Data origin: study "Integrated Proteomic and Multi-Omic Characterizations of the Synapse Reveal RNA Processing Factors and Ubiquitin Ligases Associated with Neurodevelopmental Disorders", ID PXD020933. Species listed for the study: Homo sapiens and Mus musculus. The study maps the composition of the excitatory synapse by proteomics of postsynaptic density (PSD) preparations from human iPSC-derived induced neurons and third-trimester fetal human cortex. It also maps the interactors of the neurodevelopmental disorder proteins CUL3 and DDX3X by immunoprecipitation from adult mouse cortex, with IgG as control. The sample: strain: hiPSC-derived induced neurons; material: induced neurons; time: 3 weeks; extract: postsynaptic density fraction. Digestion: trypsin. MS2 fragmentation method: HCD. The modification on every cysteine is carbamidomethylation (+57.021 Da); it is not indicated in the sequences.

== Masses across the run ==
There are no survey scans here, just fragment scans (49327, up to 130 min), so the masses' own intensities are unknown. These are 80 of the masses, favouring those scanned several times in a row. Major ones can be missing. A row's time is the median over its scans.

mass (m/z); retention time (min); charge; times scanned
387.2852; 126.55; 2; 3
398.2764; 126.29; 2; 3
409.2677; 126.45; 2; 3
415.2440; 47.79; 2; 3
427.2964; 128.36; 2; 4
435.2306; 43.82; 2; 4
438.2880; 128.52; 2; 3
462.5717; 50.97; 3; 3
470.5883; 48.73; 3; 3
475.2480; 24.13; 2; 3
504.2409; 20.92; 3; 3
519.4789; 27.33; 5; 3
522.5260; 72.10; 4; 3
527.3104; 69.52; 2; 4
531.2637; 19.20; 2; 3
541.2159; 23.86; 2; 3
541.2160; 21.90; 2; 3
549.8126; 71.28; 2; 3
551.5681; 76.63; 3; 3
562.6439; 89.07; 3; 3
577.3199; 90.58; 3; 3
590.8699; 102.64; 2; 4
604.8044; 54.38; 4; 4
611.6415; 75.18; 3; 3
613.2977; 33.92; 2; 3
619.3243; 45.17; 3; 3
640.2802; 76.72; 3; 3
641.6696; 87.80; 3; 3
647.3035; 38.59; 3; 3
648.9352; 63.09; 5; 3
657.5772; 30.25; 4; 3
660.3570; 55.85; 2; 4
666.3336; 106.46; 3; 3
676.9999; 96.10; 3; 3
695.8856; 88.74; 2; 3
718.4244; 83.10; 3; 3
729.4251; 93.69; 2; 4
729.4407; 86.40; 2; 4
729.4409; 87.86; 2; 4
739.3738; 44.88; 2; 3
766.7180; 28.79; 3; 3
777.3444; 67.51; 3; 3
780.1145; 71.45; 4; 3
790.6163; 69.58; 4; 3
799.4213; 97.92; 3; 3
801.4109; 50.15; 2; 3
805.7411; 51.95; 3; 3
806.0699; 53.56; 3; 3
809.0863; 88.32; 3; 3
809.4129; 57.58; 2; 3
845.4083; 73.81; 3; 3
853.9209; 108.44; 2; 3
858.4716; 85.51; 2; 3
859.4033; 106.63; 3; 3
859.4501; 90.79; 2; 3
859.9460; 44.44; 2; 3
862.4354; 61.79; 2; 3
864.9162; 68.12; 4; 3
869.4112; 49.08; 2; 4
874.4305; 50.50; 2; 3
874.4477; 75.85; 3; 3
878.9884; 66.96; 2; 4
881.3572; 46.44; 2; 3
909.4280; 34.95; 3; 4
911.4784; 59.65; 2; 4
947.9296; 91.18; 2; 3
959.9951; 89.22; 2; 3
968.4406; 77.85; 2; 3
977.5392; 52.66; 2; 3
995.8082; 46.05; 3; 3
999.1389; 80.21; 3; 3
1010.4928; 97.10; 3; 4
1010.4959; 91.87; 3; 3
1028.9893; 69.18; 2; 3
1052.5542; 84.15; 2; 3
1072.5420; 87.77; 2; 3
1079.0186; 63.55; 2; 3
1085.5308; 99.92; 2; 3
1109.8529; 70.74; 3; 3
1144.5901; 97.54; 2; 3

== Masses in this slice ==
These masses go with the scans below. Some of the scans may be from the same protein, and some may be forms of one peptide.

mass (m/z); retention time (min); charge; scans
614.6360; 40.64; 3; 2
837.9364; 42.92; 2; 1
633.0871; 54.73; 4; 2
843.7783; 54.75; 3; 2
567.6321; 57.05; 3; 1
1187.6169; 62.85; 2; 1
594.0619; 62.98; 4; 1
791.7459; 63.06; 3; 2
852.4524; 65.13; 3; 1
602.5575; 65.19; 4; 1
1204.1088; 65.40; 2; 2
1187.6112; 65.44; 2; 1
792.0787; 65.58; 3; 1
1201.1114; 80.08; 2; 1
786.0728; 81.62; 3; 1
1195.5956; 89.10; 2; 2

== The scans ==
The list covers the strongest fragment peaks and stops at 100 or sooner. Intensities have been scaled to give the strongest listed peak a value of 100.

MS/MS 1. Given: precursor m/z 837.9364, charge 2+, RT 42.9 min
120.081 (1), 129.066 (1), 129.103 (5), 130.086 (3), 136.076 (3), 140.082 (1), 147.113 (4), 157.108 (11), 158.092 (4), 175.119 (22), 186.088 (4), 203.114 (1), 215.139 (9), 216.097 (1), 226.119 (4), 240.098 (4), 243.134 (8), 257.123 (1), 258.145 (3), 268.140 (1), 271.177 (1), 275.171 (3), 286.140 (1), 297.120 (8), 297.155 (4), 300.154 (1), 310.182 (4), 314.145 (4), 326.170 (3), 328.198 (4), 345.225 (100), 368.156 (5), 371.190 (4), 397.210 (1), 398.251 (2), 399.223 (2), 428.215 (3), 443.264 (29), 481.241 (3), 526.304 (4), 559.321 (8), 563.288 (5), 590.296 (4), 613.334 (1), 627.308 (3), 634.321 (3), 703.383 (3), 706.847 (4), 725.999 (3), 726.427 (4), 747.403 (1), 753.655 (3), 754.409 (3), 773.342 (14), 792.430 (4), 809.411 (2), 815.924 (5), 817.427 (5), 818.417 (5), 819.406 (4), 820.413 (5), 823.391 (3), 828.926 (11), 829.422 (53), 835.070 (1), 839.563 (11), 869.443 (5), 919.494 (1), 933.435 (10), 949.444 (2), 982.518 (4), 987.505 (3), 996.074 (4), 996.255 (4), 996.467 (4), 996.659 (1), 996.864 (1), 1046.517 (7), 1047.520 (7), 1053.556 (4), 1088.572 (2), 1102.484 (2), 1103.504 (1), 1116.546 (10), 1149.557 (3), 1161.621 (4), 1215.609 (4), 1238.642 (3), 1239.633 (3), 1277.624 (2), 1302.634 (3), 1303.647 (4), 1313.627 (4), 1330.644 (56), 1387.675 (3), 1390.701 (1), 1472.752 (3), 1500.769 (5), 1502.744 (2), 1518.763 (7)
What each peak is: 175.119 y1 | 345.225 y3 | 559.321 y5 | 949.444 y8 | 1149.557 y10 | 1277.624 y11 | 1390.701 y12 | 1518.763 y13 | 398.251 b3 | 526.304 b4 | 726.427 b6 | 987.505 b8 | 1116.546 b9 | 1215.609 b10 | 1330.644 b11 | 1387.675 b12 | 157.108 y1-H2O | 158.092 y1-NH3 | 271.177 y2-NH3 | 328.198 y3-NH3 | 268.140 b2-NH3 | 1313.627 b11-NH3 | 828.926 parent-H2O++ | 829.422 parent-NH3++ | 215.139 internal-LT | 216.097 internal-QS | 286.140 internal-DGL
Assignment: RQIQSLTCEVDGLR, 99%
Likely interfering peptide: LEQGQAIDDLM[Oxidation]PAQK, 2+, precursor 836.92. Ions: 147.113 y1 | 243.134 b2 | 275.171 y2 | 371.190 b3 | 428.215 b4 | 443.264 y4 | 590.296 y5 | 627.308 b6 | 703.383 y6 | 933.435 y8 | 1046.517 y9 | 1302.634 y12

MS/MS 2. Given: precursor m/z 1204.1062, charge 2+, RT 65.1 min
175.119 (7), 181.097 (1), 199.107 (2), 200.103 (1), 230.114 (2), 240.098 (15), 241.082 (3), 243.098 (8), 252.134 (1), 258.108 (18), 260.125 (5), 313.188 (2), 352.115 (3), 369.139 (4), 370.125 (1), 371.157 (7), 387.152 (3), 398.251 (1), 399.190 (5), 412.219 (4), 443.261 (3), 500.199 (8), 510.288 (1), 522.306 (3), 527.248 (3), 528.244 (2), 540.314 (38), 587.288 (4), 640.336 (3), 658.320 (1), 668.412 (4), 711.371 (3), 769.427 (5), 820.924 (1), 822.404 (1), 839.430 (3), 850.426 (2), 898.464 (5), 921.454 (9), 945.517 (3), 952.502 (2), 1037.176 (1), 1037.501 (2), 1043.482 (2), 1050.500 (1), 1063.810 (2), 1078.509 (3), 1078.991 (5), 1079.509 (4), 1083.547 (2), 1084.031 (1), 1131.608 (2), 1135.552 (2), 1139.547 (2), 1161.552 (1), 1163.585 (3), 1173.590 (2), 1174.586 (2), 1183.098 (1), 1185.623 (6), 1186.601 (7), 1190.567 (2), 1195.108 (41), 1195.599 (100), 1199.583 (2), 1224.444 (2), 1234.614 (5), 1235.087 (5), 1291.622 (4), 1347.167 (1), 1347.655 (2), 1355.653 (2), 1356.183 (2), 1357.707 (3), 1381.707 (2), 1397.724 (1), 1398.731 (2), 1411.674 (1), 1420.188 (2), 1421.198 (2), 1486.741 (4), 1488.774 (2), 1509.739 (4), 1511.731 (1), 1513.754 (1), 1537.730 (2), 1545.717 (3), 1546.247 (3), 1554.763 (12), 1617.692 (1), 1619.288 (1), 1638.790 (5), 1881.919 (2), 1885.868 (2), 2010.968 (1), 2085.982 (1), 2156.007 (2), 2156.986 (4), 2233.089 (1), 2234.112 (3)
What each peak is: 175.119 y1 | 850.426 y9 | 921.454 y10 | 1050.500 y11 | 1163.585 y12 | 1234.614 y13 | 1381.707 y14 | 1509.739 y15 | 1638.790 y16 | 1083.547 y20++ | 398.251 b3 | 769.427 b6 | 898.464 b7 | 1173.590 b9 | 1357.707 b11 | 1486.741 b12 | 2233.089 b21 | 1037.501 b19-NH3++ | 1195.108 parent-H2O++ | 1195.599 parent-NH3++ | 200.103 internal-QA | 230.114 internal-EQ-CO | 240.098 internal-EQ-H2O | 258.108 internal-EQ | 369.139 internal-EEQ-H2O | 387.152 internal-EEQ | 1174.586 b9 13C
Assignment: QLRELEEQFALEAGGYQAGAAR, 99%

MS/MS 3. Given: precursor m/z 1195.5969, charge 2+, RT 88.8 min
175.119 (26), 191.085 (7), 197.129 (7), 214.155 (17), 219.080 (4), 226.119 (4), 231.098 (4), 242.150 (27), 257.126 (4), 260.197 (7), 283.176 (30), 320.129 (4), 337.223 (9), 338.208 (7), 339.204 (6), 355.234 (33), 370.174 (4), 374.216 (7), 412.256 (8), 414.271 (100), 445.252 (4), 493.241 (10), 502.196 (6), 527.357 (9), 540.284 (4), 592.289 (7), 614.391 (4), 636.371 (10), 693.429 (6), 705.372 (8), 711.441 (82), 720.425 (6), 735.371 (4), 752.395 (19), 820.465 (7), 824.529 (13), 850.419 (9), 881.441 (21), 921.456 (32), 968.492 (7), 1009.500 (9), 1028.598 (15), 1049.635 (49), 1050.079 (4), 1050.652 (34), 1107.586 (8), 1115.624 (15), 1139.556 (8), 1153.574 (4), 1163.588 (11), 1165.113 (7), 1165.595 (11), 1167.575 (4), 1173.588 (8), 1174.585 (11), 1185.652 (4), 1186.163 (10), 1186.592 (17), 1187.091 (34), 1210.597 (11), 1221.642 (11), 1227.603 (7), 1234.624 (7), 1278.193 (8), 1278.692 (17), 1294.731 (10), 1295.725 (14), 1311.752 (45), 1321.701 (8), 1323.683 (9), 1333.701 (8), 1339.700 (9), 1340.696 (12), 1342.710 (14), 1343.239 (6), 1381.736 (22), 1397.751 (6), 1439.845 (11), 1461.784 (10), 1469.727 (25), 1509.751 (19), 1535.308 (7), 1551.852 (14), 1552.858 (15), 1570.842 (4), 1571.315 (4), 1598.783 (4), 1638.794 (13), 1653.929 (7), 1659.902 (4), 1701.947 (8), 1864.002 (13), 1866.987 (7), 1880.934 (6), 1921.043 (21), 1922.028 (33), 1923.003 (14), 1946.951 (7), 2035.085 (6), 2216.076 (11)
Compared with scan 2, this peptide measures about 17.02 Da lighter. Shared peaks include scan 2's y1, y9, y10, y12, y13, y15 and y16. Shifted by that mass: scan 2's b6 to 752.395, b7 to 881.441, b11 to 1340.696, b12 to 1469.727, b21 to 2216.076.
What each peak is: 175.119 y1 | 374.216 y4 | 445.252 y5 | 850.419 y9 | 921.456 y10 | 1163.588 y12 | 1234.624 y13 | 1509.751 y15 | 1638.794 y16 | 1880.934 y18 | 752.395 b6 | 881.441 b7 | 1009.500 b8 | 1227.603 b10 | 1340.696 b11 | 1469.727 b12 | 735.371 b12++ | 2216.076 b21 | 493.241 b4-NH3 | 1139.556 b9-NH3 | 1210.597 b10-NH3 | 197.129 a2 | 1186.592 parent-H2O++ | 1187.091 parent-NH3++ | 257.126 internal-QAG
Assignment: [Gln->pyro-Glu]-QLRELEEQFALEAGGYQAGAAR, 99%

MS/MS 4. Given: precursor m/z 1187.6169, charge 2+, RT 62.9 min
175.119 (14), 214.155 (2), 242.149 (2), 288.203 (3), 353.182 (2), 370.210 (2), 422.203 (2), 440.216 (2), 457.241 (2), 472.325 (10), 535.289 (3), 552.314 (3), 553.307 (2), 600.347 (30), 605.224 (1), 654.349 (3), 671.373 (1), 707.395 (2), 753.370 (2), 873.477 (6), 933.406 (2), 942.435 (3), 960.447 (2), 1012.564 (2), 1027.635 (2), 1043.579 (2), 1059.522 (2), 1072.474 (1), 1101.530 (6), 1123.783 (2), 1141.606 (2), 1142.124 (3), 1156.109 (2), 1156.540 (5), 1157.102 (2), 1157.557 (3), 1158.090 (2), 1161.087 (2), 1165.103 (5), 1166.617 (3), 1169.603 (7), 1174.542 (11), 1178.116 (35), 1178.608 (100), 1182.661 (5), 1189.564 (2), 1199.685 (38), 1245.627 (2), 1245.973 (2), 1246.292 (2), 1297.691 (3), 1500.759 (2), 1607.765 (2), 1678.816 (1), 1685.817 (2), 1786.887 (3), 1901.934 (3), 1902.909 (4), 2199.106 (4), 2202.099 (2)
What each peak is: 175.119 y1 | 288.203 y2 | 472.325 y4 | 873.477 y8 | 1199.685 y11 | 600.347 y11++ | 707.395 y13++ | 242.149 b2 | 370.210 b3 | 457.241 b4 | 671.373 b6 | 960.447 b8 | 1059.522 b9 | 1174.542 b10 | 1500.759 b13 | 2199.106 b20 | 1012.564 y9-NH3 | 1182.661 y11-NH3 | 1297.691 y12-NH3 | 1685.817 y15-NH3 | 1786.887 y16-NH3 | 353.182 b3-NH3 | 440.216 b4-NH3 | 552.314 b5-H2O | 654.349 b6-NH3 | 942.435 b8-H2O | 1156.540 b10-H2O | 214.155 a2 | 1178.116 parent-H2O++ | 1178.608 parent-NH3++
Assignment: QIQSLTCEVDGLRGTNEALLR picked at isotope +1, 99%

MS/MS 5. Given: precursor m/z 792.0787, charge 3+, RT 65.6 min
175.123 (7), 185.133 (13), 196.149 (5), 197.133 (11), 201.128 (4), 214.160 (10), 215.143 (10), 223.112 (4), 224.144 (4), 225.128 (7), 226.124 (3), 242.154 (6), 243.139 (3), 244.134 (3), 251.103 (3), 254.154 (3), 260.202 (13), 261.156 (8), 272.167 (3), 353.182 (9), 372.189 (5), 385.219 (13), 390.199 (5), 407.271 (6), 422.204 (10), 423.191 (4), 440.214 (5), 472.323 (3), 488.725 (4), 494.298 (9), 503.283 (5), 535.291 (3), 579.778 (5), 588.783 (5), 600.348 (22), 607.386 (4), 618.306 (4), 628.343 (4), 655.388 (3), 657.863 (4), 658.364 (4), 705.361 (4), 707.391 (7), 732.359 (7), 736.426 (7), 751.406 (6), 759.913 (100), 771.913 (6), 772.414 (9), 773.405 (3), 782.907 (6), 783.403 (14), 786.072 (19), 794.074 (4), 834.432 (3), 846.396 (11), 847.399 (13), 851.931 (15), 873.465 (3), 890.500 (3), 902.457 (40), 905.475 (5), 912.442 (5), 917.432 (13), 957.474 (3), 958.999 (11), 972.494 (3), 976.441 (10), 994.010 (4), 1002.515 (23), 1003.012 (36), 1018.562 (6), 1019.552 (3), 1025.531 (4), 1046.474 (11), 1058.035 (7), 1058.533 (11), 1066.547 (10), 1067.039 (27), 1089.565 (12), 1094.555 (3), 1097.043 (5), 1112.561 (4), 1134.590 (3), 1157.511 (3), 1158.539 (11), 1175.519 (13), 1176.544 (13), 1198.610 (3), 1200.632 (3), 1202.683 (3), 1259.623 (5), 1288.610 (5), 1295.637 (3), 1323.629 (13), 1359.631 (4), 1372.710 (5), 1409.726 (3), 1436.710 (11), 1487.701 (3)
What each peak is: 472.323 y4 | 600.348 y11++ | 657.863 y12++ | 707.391 y13++ | 771.913 y14++ | 851.931 y15++ | 902.457 y16++ | 958.999 y17++ | 1002.515 y18++ | 1066.547 y19++ | 242.154 b2 | 994.010 y18-NH3++ | 1058.035 y19-NH3++ | 224.144 b2-H2O | 225.128 b2-NH3 | 353.182 b3-NH3 | 440.214 b4-NH3 | 1157.511 b10-NH3 | 786.072 parent-NH3+++ | 658.364 y12++ 13C | 772.414 y14++ 13C | 1003.012 y18++ 13C | 1058.533 y19-NH3++ 13C | 1067.039 y19++ 13C
Assignment: QIQSLTCEVDGLRGTNEALLR picked at isotope +1, 80%; else QIQ[Deamidated]SLTCEVDGLRGTNEALLR, 5%

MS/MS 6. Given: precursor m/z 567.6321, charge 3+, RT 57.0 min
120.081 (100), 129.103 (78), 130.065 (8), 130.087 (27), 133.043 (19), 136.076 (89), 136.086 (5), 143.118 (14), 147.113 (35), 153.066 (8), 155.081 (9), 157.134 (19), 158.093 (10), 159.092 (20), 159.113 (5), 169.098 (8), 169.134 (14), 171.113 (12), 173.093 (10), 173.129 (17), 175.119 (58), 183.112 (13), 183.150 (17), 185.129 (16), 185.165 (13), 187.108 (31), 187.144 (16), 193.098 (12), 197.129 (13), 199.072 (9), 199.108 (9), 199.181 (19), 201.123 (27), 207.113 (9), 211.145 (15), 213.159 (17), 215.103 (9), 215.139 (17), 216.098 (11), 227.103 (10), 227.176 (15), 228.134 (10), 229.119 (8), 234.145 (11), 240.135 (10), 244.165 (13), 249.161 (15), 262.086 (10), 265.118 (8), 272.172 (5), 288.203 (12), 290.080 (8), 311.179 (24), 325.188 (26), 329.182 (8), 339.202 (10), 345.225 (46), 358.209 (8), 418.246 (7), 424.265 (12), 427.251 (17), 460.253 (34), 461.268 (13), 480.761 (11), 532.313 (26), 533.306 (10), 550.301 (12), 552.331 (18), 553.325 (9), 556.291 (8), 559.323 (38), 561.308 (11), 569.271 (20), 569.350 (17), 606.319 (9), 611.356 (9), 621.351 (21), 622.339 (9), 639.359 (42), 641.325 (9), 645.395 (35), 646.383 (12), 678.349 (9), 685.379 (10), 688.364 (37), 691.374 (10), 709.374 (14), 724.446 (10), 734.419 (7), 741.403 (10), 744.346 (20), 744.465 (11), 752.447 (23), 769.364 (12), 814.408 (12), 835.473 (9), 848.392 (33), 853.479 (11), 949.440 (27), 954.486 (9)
Compared with scan 1, this peptide measures about 26.02 Da heavier. Shared peaks include that scan's y1, y3, y5 and y8. Moved by the same mass: that scan's b3 to 424.265, b4 to 552.331, b6 to 752.447.
What each peak is: 175.119 y1 | 288.203 y2 | 345.225 y3 | 460.253 y4 | 559.323 y5 | 688.364 y6 | 848.392 y7 | 949.440 y8 | 311.179 b2 | 424.265 b3 | 552.331 b4 | 639.359 b5 | 752.447 b6 | 853.479 b7 | 427.251 b7++ | 158.093 y1-NH3 | 621.351 b5-H2O | 622.339 b5-NH3 | 734.419 b6-H2O | 835.473 b7-H2O | 418.246 b7-H2O++ | 724.446 a6 | 329.182 internal-IQS | 133.043 Imm-C(cam)
Assignment: [Delta:H(2)C(2)]-RQIQSLTCEVDGLR, 85%

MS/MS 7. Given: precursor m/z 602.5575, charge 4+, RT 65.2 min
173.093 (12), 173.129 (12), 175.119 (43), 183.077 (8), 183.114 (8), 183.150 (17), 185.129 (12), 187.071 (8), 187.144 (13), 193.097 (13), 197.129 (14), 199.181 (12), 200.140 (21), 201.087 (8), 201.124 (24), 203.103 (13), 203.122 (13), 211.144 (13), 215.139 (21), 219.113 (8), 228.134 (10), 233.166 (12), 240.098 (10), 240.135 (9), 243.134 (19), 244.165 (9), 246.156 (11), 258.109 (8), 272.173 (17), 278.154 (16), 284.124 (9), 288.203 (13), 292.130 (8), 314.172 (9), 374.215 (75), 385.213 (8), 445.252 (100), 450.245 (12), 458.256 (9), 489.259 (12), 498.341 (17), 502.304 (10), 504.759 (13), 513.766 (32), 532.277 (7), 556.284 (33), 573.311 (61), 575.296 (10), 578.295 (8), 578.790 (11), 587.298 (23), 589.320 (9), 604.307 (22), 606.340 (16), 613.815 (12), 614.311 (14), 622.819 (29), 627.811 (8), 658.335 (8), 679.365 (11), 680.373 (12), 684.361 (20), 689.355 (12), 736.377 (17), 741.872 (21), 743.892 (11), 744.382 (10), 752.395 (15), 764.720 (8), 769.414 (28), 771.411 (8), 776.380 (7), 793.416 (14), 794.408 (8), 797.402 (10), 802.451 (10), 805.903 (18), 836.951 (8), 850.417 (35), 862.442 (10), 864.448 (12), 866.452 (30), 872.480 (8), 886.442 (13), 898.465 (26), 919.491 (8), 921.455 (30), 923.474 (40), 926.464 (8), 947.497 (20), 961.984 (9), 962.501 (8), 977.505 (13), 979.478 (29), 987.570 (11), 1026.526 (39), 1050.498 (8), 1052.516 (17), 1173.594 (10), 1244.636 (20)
The same neutral mass as scan 2, at another charge and at about the same time. Recurring here: that scan's b6, b7, b9, y1, y9, y10 and y11.
What each peak is: 175.119 y1 | 246.156 y2 | 374.215 y4 | 445.252 y5 | 573.311 y6 | 736.377 y7 | 850.417 y9 | 921.455 y10 | 1050.498 y11 | 769.414 b6 | 385.213 b6++ | 898.465 b7 | 1026.526 b8 | 513.766 b8++ | 1173.594 b9 | 587.298 b9++ | 1244.636 b10 | 622.819 b10++ | 679.365 b11++ | 556.284 y6-NH3 | 752.395 b6-NH3 | 504.759 b8-H2O++ | 578.295 b9-H2O++ | 578.790 b9-NH3++ | 613.815 b10-H2O++ | 614.311 b10-NH3++ | 173.093 internal-EA-CO | 183.077 internal-EA-H2O | 185.129 internal-AL | 201.087 internal-EA | 215.139 internal-EL-CO | 219.113 internal-FA | 240.098 internal-EQ-H2O | 243.134 internal-EL | 258.109 internal-EQ | 292.130 internal-YQ | 314.172 internal-ALE
Assignment: QLRELEEQFALEAGGYQAGAAR, 99%

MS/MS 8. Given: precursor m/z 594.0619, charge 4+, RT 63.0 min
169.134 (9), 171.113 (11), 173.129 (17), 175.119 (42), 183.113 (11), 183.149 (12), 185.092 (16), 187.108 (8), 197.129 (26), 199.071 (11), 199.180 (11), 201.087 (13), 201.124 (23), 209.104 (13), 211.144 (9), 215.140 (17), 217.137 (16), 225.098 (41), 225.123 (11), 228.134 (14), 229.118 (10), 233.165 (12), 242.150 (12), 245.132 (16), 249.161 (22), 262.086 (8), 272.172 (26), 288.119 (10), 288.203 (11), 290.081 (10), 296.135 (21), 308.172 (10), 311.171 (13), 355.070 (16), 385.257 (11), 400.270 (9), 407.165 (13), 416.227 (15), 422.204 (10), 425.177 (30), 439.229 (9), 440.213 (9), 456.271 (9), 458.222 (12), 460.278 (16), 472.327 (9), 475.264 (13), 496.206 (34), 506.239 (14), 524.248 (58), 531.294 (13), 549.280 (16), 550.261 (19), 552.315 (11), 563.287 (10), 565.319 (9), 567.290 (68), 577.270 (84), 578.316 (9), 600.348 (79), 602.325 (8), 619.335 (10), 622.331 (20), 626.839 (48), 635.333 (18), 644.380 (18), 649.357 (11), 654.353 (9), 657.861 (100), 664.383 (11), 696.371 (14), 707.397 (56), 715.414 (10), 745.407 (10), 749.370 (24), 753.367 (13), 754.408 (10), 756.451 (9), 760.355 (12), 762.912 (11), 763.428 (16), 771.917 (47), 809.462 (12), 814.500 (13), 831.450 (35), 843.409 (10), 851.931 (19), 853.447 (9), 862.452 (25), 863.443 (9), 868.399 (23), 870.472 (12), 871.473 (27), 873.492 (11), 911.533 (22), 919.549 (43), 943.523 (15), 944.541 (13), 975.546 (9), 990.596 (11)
What each peak is: 175.119 y1 | 288.203 y2 | 472.327 y4 | 715.414 y6 | 600.348 y11++ | 657.861 y12++ | 707.397 y13++ | 771.917 y14++ | 851.931 y15++ | 242.150 b2 | 762.912 y14-H2O++ | 843.409 y15-NH3++ | 225.123 b2-NH3 | 439.229 b4-H2O | 440.213 b4-NH3 | 552.315 b5-H2O | 654.353 b6-NH3
Assignment: QIQSLTCEVDGLRGTNEALLR, 99%

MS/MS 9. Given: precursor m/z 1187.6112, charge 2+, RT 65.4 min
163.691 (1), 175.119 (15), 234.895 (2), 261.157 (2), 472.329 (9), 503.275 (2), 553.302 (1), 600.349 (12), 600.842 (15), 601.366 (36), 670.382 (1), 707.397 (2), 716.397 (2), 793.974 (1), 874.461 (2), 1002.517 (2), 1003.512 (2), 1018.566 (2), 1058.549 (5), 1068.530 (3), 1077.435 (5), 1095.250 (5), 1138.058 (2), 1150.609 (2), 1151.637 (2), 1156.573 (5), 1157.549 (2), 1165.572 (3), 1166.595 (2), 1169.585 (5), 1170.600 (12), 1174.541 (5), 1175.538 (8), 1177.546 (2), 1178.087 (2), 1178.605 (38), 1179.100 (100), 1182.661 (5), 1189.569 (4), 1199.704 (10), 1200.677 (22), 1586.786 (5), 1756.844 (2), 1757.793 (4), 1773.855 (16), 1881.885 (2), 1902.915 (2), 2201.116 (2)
Compared with scan 8, the neutral mass is about 0.99 Da heavier. Shared peaks include that scan's y1 and y4. Shifted by that mass, divided by the ion's charge: that scan's y6 to 716.397, y11++ to 600.842.
What each peak is: 175.119 y1 | 472.329 y4 | 601.366 y5 | 716.397 y6 | 874.461 y8 | 1200.677 y11 | 600.842 y11++ | 1174.541 b10 | 1773.855 b16 | 1902.915 b17 | 1182.661 y11-H2O | 553.302 b5-NH3 | 1756.844 b16-NH3 | 1178.605 parent-H2O++ | 1179.100 parent-NH3++
Assignment: QIQSLTCEVDGLRGTN[Deamidated]EALLR, 90%

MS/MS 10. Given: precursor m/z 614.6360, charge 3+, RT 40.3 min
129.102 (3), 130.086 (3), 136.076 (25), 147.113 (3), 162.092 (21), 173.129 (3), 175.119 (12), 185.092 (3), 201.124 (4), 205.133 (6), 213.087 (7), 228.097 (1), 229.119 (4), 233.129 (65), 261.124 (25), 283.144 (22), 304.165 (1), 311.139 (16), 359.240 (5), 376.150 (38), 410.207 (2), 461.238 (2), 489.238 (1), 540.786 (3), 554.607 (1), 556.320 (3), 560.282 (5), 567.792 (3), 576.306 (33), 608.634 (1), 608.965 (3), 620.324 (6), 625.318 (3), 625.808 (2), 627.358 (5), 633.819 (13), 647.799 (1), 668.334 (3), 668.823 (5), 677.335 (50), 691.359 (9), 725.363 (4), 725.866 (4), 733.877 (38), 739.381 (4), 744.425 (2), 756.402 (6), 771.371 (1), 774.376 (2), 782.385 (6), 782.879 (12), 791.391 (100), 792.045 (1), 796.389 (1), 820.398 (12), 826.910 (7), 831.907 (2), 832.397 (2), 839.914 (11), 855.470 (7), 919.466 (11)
What each peak is: 175.119 y1 | 359.240 y3 | 739.381 y6 | 540.786 y9++ | 576.306 y10++ | 633.819 y11++ | 677.335 y12++ | 733.877 y13++ | 791.391 y14++ | 826.910 y15++ | 261.124 b2 | 376.150 b3 | 489.238 b4 | 567.792 y10-NH3++ | 668.334 y12-H2O++ | 668.823 y12-NH3++ | 725.363 y13-NH3++ | 782.385 y14-H2O++ | 782.879 y14-NH3++ | 162.092 a1 | 233.129 a2 | 461.238 a4 | 608.634 parent-H2O+++ | 608.965 parent-NH3+++ | 173.129 internal-LS-CO | 201.124 internal-LS | 229.119 internal-DL | 136.076 Imm-Y | 725.866 y13-NH3++ 13C
Assignment: [Delta:H(2)C(2)]-YADLSDAANRNHEALR, 85%

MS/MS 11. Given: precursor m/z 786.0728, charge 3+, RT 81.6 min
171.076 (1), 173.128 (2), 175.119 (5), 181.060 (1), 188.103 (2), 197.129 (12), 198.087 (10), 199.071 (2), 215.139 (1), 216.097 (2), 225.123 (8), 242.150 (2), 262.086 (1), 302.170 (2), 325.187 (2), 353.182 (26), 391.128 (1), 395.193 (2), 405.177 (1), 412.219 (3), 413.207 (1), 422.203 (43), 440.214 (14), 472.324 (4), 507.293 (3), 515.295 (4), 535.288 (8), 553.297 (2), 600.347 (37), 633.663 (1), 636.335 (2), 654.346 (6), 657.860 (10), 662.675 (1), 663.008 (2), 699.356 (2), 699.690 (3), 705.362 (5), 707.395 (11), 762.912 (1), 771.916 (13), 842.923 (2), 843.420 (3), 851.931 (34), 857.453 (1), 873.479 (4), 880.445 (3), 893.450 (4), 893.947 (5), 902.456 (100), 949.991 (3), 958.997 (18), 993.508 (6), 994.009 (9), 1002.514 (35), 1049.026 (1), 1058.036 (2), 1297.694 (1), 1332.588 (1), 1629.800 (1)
Compared with scan 8, the neutral mass is about 17.02 Da lighter. Shared peaks include that scan's y1, y4, y11++, y12++, y13++, y14++ and y15++. Shifted by that mass: that scan's b2 to 225.123.
What each peak is: 175.119 y1 | 472.324 y4 | 873.479 y8 | 515.295 y9++ | 600.347 y11++ | 657.860 y12++ | 707.395 y13++ | 771.916 y14++ | 851.931 y15++ | 902.456 y16++ | 958.997 y17++ | 1002.514 y18++ | 225.123 b2 | 353.182 b3 | 440.214 b4 | 553.297 b5 | 654.346 b6 | 1297.694 y12-NH3 | 762.912 y14-H2O++ | 842.923 y15-H2O++ | 843.420 y15-NH3++ | 893.450 y16-H2O++ | 893.947 y16-NH3++ | 949.991 y17-H2O++ | 993.508 y18-H2O++ | 994.009 y18-NH3++ | 1058.036 y19-NH3++ | 422.203 b4-H2O | 535.288 b5-H2O | 636.335 b6-H2O | 197.129 a2 | 325.187 a3 | 412.219 a4 | 188.103 internal-QS-CO | 198.087 internal-QS-H2O | 215.139 internal-LT | 216.097 internal-QS | 242.150 internal-IQ | 262.086 internal-TC | 302.170 internal-SLT | 391.128 internal-TCE
Assignment: [Gln->pyro-Glu]-QIQSLTCEVDGLRGTNEALLR, 99%

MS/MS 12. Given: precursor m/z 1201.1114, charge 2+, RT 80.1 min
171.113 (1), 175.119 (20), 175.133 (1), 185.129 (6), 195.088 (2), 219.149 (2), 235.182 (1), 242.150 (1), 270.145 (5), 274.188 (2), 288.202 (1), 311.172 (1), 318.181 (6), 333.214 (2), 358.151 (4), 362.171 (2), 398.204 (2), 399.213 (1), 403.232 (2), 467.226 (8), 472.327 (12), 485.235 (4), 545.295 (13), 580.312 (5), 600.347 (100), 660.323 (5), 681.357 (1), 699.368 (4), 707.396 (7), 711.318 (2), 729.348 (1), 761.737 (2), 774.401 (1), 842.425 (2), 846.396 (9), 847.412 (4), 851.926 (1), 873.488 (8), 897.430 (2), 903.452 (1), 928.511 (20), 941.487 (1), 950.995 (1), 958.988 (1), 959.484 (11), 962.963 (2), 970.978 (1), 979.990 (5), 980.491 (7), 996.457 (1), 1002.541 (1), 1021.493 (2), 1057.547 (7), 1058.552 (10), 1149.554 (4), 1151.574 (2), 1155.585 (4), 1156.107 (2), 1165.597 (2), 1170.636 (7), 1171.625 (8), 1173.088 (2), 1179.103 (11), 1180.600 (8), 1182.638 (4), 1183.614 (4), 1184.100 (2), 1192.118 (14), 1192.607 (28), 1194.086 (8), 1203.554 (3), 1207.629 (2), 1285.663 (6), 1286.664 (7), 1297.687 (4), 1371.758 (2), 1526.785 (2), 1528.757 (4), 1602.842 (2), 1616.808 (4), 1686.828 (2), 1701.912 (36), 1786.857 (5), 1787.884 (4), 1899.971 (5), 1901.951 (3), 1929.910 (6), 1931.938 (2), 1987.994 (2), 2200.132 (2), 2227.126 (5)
Relative to scan 8, this peptide measures about 27.99 Da heavier. Shared peaks include scan 8's y1, y2, y4, y11++, y13++ and y15++. Shifted by that mass: that scan's b2 to 270.145.
What each peak is: 175.119 y1 | 288.202 y2 | 472.327 y4 | 873.488 y8 | 600.347 y11++ | 707.396 y13++ | 851.926 y15++ | 958.988 y17++ | 270.145 b2 | 398.204 b3 | 485.235 b4 | 699.368 b6 | 1528.757 b13 | 1686.828 b15 | 1929.910 b17 | 2227.126 b20 | 1182.638 y11-NH3 | 1297.687 y12-NH3 | 1786.857 y16-NH3 | 1899.971 y17-NH3 | 1057.547 y19-H2O++ | 467.226 b4-H2O | 580.312 b5-H2O | 681.357 b6-H2O | 242.150 a2 | 1192.118 parent-H2O++ | 1192.607 parent-NH3++ | 171.113 internal-GL | 185.129 internal-AL
Assignment: [Formyl]-QIQSLTCEVDGLRGTNEALLR, 90%

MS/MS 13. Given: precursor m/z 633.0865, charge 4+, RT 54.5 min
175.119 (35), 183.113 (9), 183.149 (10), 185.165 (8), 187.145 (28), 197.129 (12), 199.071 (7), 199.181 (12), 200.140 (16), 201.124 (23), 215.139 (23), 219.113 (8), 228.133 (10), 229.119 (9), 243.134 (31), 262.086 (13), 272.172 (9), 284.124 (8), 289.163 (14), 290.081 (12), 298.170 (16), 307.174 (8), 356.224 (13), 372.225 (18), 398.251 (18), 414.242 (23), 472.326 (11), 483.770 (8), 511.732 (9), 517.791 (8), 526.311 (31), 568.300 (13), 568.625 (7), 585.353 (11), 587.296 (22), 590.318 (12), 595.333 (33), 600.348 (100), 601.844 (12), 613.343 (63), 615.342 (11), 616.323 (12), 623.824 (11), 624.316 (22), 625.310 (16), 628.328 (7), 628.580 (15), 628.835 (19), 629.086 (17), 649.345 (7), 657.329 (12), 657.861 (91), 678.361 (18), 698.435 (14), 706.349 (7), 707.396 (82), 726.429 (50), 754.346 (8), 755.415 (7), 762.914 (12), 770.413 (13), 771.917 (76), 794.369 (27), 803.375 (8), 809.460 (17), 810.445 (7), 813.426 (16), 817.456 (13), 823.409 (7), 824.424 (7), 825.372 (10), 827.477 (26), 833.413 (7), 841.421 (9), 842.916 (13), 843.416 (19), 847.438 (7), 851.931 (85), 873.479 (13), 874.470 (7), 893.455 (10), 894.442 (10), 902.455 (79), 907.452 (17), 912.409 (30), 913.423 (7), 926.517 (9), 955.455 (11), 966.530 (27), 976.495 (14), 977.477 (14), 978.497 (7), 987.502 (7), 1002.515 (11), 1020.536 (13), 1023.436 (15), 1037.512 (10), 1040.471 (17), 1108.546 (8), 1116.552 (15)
Relative to scan 8, this peptide measures about 156.10 Da heavier. Shared peaks include scan 8's y1, y4, y11++, y12++, y13++, y14++ and y15++. Moved by the same mass: that scan's b2 to 398.251 (b3 here).
What each peak is: 175.119 y1 | 472.326 y4 | 873.479 y8 | 600.348 y11++ | 657.861 y12++ | 707.396 y13++ | 771.917 y14++ | 851.931 y15++ | 902.455 y16++ | 1002.515 y18++ | 398.251 b3 | 526.311 b4 | 613.343 b5 | 307.174 b5++ | 726.429 b6 | 827.477 b7 | 414.242 b7++ | 987.502 b8 | 1116.552 b9 | 649.345 y12-NH3++ | 762.914 y14-H2O++ | 843.416 y15-NH3++ | 893.455 y16-H2O++ | 595.333 b5-H2O | 298.170 b5-H2O++ | 809.460 b7-H2O | 810.445 b7-NH3 | 698.435 a6 | 628.580 parent-H2O++++ | 628.835 parent-NH3++++ | 183.113 internal-SL-H2O | 187.145 internal-LT-CO | 197.129 internal-LT-H2O | 201.124 internal-SL | 215.139 internal-LT | 229.119 internal-EV | 262.086 internal-TC | 290.081 internal-CE | 629.086 parent-NH3++++ 13C
Assignment: RQIQSLTCEVDGLRGTNEALLR, 99%

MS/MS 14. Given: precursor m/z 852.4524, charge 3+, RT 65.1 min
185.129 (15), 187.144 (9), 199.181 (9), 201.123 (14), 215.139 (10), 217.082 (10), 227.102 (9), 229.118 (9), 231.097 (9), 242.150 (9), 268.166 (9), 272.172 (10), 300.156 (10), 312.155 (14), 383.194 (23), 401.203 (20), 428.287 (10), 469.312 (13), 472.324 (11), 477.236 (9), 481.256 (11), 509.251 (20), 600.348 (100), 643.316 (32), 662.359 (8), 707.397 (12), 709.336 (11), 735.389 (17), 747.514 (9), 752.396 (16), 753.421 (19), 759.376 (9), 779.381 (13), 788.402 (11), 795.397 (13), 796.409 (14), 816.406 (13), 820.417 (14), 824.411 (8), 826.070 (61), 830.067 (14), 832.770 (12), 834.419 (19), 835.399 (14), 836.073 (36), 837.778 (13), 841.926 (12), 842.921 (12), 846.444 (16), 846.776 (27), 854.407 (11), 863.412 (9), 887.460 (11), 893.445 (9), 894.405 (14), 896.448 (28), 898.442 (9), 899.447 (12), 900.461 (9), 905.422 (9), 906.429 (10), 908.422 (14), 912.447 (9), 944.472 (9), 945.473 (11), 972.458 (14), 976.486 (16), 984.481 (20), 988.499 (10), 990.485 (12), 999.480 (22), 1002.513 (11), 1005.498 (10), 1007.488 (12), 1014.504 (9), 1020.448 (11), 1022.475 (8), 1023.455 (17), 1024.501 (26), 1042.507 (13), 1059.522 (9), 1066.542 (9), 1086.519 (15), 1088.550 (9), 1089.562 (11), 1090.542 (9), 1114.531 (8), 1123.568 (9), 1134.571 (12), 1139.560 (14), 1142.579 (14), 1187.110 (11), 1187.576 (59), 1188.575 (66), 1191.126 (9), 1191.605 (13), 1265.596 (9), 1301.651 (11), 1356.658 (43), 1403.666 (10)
What each peak is: none
Assignment: not identified

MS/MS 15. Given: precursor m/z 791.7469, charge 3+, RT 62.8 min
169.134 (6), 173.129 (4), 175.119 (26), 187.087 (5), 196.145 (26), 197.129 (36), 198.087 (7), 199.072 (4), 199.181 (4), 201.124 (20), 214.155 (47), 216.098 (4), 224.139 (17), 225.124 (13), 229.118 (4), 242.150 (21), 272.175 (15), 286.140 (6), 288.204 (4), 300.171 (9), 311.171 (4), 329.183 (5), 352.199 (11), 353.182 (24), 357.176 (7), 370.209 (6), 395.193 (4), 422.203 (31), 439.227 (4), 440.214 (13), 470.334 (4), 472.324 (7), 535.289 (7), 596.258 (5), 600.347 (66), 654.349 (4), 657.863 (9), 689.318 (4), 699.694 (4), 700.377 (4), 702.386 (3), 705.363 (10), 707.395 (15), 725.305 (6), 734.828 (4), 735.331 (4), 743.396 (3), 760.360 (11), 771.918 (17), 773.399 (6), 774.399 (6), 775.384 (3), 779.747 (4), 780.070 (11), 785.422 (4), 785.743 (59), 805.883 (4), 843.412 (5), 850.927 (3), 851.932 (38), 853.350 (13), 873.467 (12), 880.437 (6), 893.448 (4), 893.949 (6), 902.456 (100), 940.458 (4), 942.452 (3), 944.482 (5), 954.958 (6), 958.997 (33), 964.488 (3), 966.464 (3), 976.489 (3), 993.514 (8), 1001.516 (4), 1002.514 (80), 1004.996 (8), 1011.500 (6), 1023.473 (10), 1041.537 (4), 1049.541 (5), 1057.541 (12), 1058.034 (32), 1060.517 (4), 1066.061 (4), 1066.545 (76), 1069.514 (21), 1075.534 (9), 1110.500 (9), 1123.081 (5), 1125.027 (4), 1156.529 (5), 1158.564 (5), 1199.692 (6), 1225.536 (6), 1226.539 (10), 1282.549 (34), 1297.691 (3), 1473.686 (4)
The same neutral mass as scan 8, in a different charge state and at about the same time. The peaks in common include scan 8's y1, y2, y4, y11++, y12++, y13++, y14++ and y15++.
What each peak is: 175.119 y1 | 288.204 y2 | 472.324 y4 | 1199.692 y11 | 600.347 y11++ | 657.863 y12++ | 707.395 y13++ | 771.918 y14++ | 851.932 y15++ | 902.456 y16++ | 958.997 y17++ | 1002.514 y18++ | 1066.545 y19++ | 1123.081 y20++ | 242.150 b2 | 370.209 b3 | 1297.691 y12-NH3 | 843.412 y15-NH3++ | 893.448 y16-H2O++ | 893.949 y16-NH3++ | 993.514 y18-H2O++ | 1057.541 y19-H2O++ | 1058.034 y19-NH3++ | 224.139 b2-H2O | 225.124 b2-NH3 | 352.199 b3-H2O | 353.182 b3-NH3 | 439.227 b4-H2O | 440.214 b4-NH3 | 654.349 b6-NH3 | 1156.529 b10-H2O | 214.155 a2 | 785.743 parent-H2O+++ | 173.129 internal-SL-CO | 198.087 internal-QS-H2O | 201.124 internal-SL | 216.098 internal-QS | 229.118 internal-EV | 286.140 internal-DGL | 311.171 internal-IQS-H2O | 329.183 internal-IQS
Assignment: QIQSLTCEVDGLRGTNEALLR, 99%

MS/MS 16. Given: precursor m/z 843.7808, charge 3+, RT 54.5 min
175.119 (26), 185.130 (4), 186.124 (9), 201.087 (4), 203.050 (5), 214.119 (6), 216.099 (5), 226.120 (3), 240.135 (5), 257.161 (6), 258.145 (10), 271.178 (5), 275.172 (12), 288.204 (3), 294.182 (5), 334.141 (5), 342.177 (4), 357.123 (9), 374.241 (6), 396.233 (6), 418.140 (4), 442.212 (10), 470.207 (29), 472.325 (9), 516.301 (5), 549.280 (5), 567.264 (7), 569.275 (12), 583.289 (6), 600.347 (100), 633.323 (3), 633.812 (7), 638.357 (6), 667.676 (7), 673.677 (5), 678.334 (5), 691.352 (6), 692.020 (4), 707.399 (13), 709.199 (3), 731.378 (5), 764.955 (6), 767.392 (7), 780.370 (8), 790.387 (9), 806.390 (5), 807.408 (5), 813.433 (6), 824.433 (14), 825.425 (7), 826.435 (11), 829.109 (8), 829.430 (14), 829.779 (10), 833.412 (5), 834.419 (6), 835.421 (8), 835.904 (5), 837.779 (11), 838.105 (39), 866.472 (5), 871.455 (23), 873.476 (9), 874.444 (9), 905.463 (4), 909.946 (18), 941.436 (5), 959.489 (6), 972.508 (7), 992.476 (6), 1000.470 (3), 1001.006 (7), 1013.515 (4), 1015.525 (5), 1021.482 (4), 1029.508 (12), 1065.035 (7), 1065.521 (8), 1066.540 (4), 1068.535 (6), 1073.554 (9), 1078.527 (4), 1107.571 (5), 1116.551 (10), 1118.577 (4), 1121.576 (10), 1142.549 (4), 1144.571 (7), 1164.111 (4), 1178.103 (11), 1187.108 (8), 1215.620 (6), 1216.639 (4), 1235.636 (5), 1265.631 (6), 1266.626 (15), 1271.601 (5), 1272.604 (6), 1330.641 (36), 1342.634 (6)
Same neutral mass as scan 13, at another charge and at about the same time. Recurring here: scan 13's b9, y1, y4, y8, y11++ and y13++.
What each peak is: 175.119 y1 | 288.204 y2 | 472.325 y4 | 873.476 y8 | 600.347 y11++ | 707.399 y13++ | 1066.540 y19++ | 1187.108 y21++ | 1116.551 b9 | 1215.620 b10 | 1330.641 b11 | 1029.508 b18++ | 1065.035 b19++ | 1121.576 b20++ | 1178.103 b21++ | 271.178 y2-NH3 | 837.779 parent-H2O+++ | 838.105 parent-NH3+++
Assignment: RQIQSLTCEVDGLRGTNEALLR, 90%

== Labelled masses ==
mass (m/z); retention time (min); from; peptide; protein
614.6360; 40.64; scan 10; [Delta:H(2)C(2)]-YADLSDAANRNHEALR; PRPH
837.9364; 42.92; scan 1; RQIQSLTCEVDGLR; PRPH
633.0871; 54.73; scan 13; RQIQSLTCEVDGLRGTNEALLR; PRPH
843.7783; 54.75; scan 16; RQIQSLTCEVDGLRGTNEALLR; PRPH
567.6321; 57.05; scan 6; [Delta:H(2)C(2)]-RQIQSLTCEVDGLR; PRPH
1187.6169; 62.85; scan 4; QIQSLTCEVDGLRGTNEALLR picked at isotope +1; PRPH
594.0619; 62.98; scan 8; QIQSLTCEVDGLRGTNEALLR; PRPH
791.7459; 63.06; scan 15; QIQSLTCEVDGLRGTNEALLR; PRPH
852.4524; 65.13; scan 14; not assigned; -
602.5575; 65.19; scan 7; QLRELEEQFALEAGGYQAGAAR; PRPH
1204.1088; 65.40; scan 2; QLRELEEQFALEAGGYQAGAAR; PRPH
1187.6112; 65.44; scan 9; QIQSLTCEVDGLRGTN[Deamidated]EALLR; PRPH
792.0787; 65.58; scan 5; QIQSLTCEVDGLRGTNEALLR picked at isotope +1 (uncertain); PRPH
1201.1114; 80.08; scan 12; [Formyl]-QIQSLTCEVDGLRGTNEALLR; PRPH
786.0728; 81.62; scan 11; [Gln->pyro-Glu]-QIQSLTCEVDGLRGTNEALLR; PRPH
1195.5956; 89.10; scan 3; [Gln->pyro-Glu]-QLRELEEQFALEAGGYQAGAAR; PRPH

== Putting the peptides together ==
- Scans 1, 2, 3, 4, 5, 6, 7, 8, 9, 10, 11, 12, 13, 15 and 16: 5 peptides of Peripherin (PRPH, P41219). These scans cover residues 291-306 and 317-360 of its 470 residues.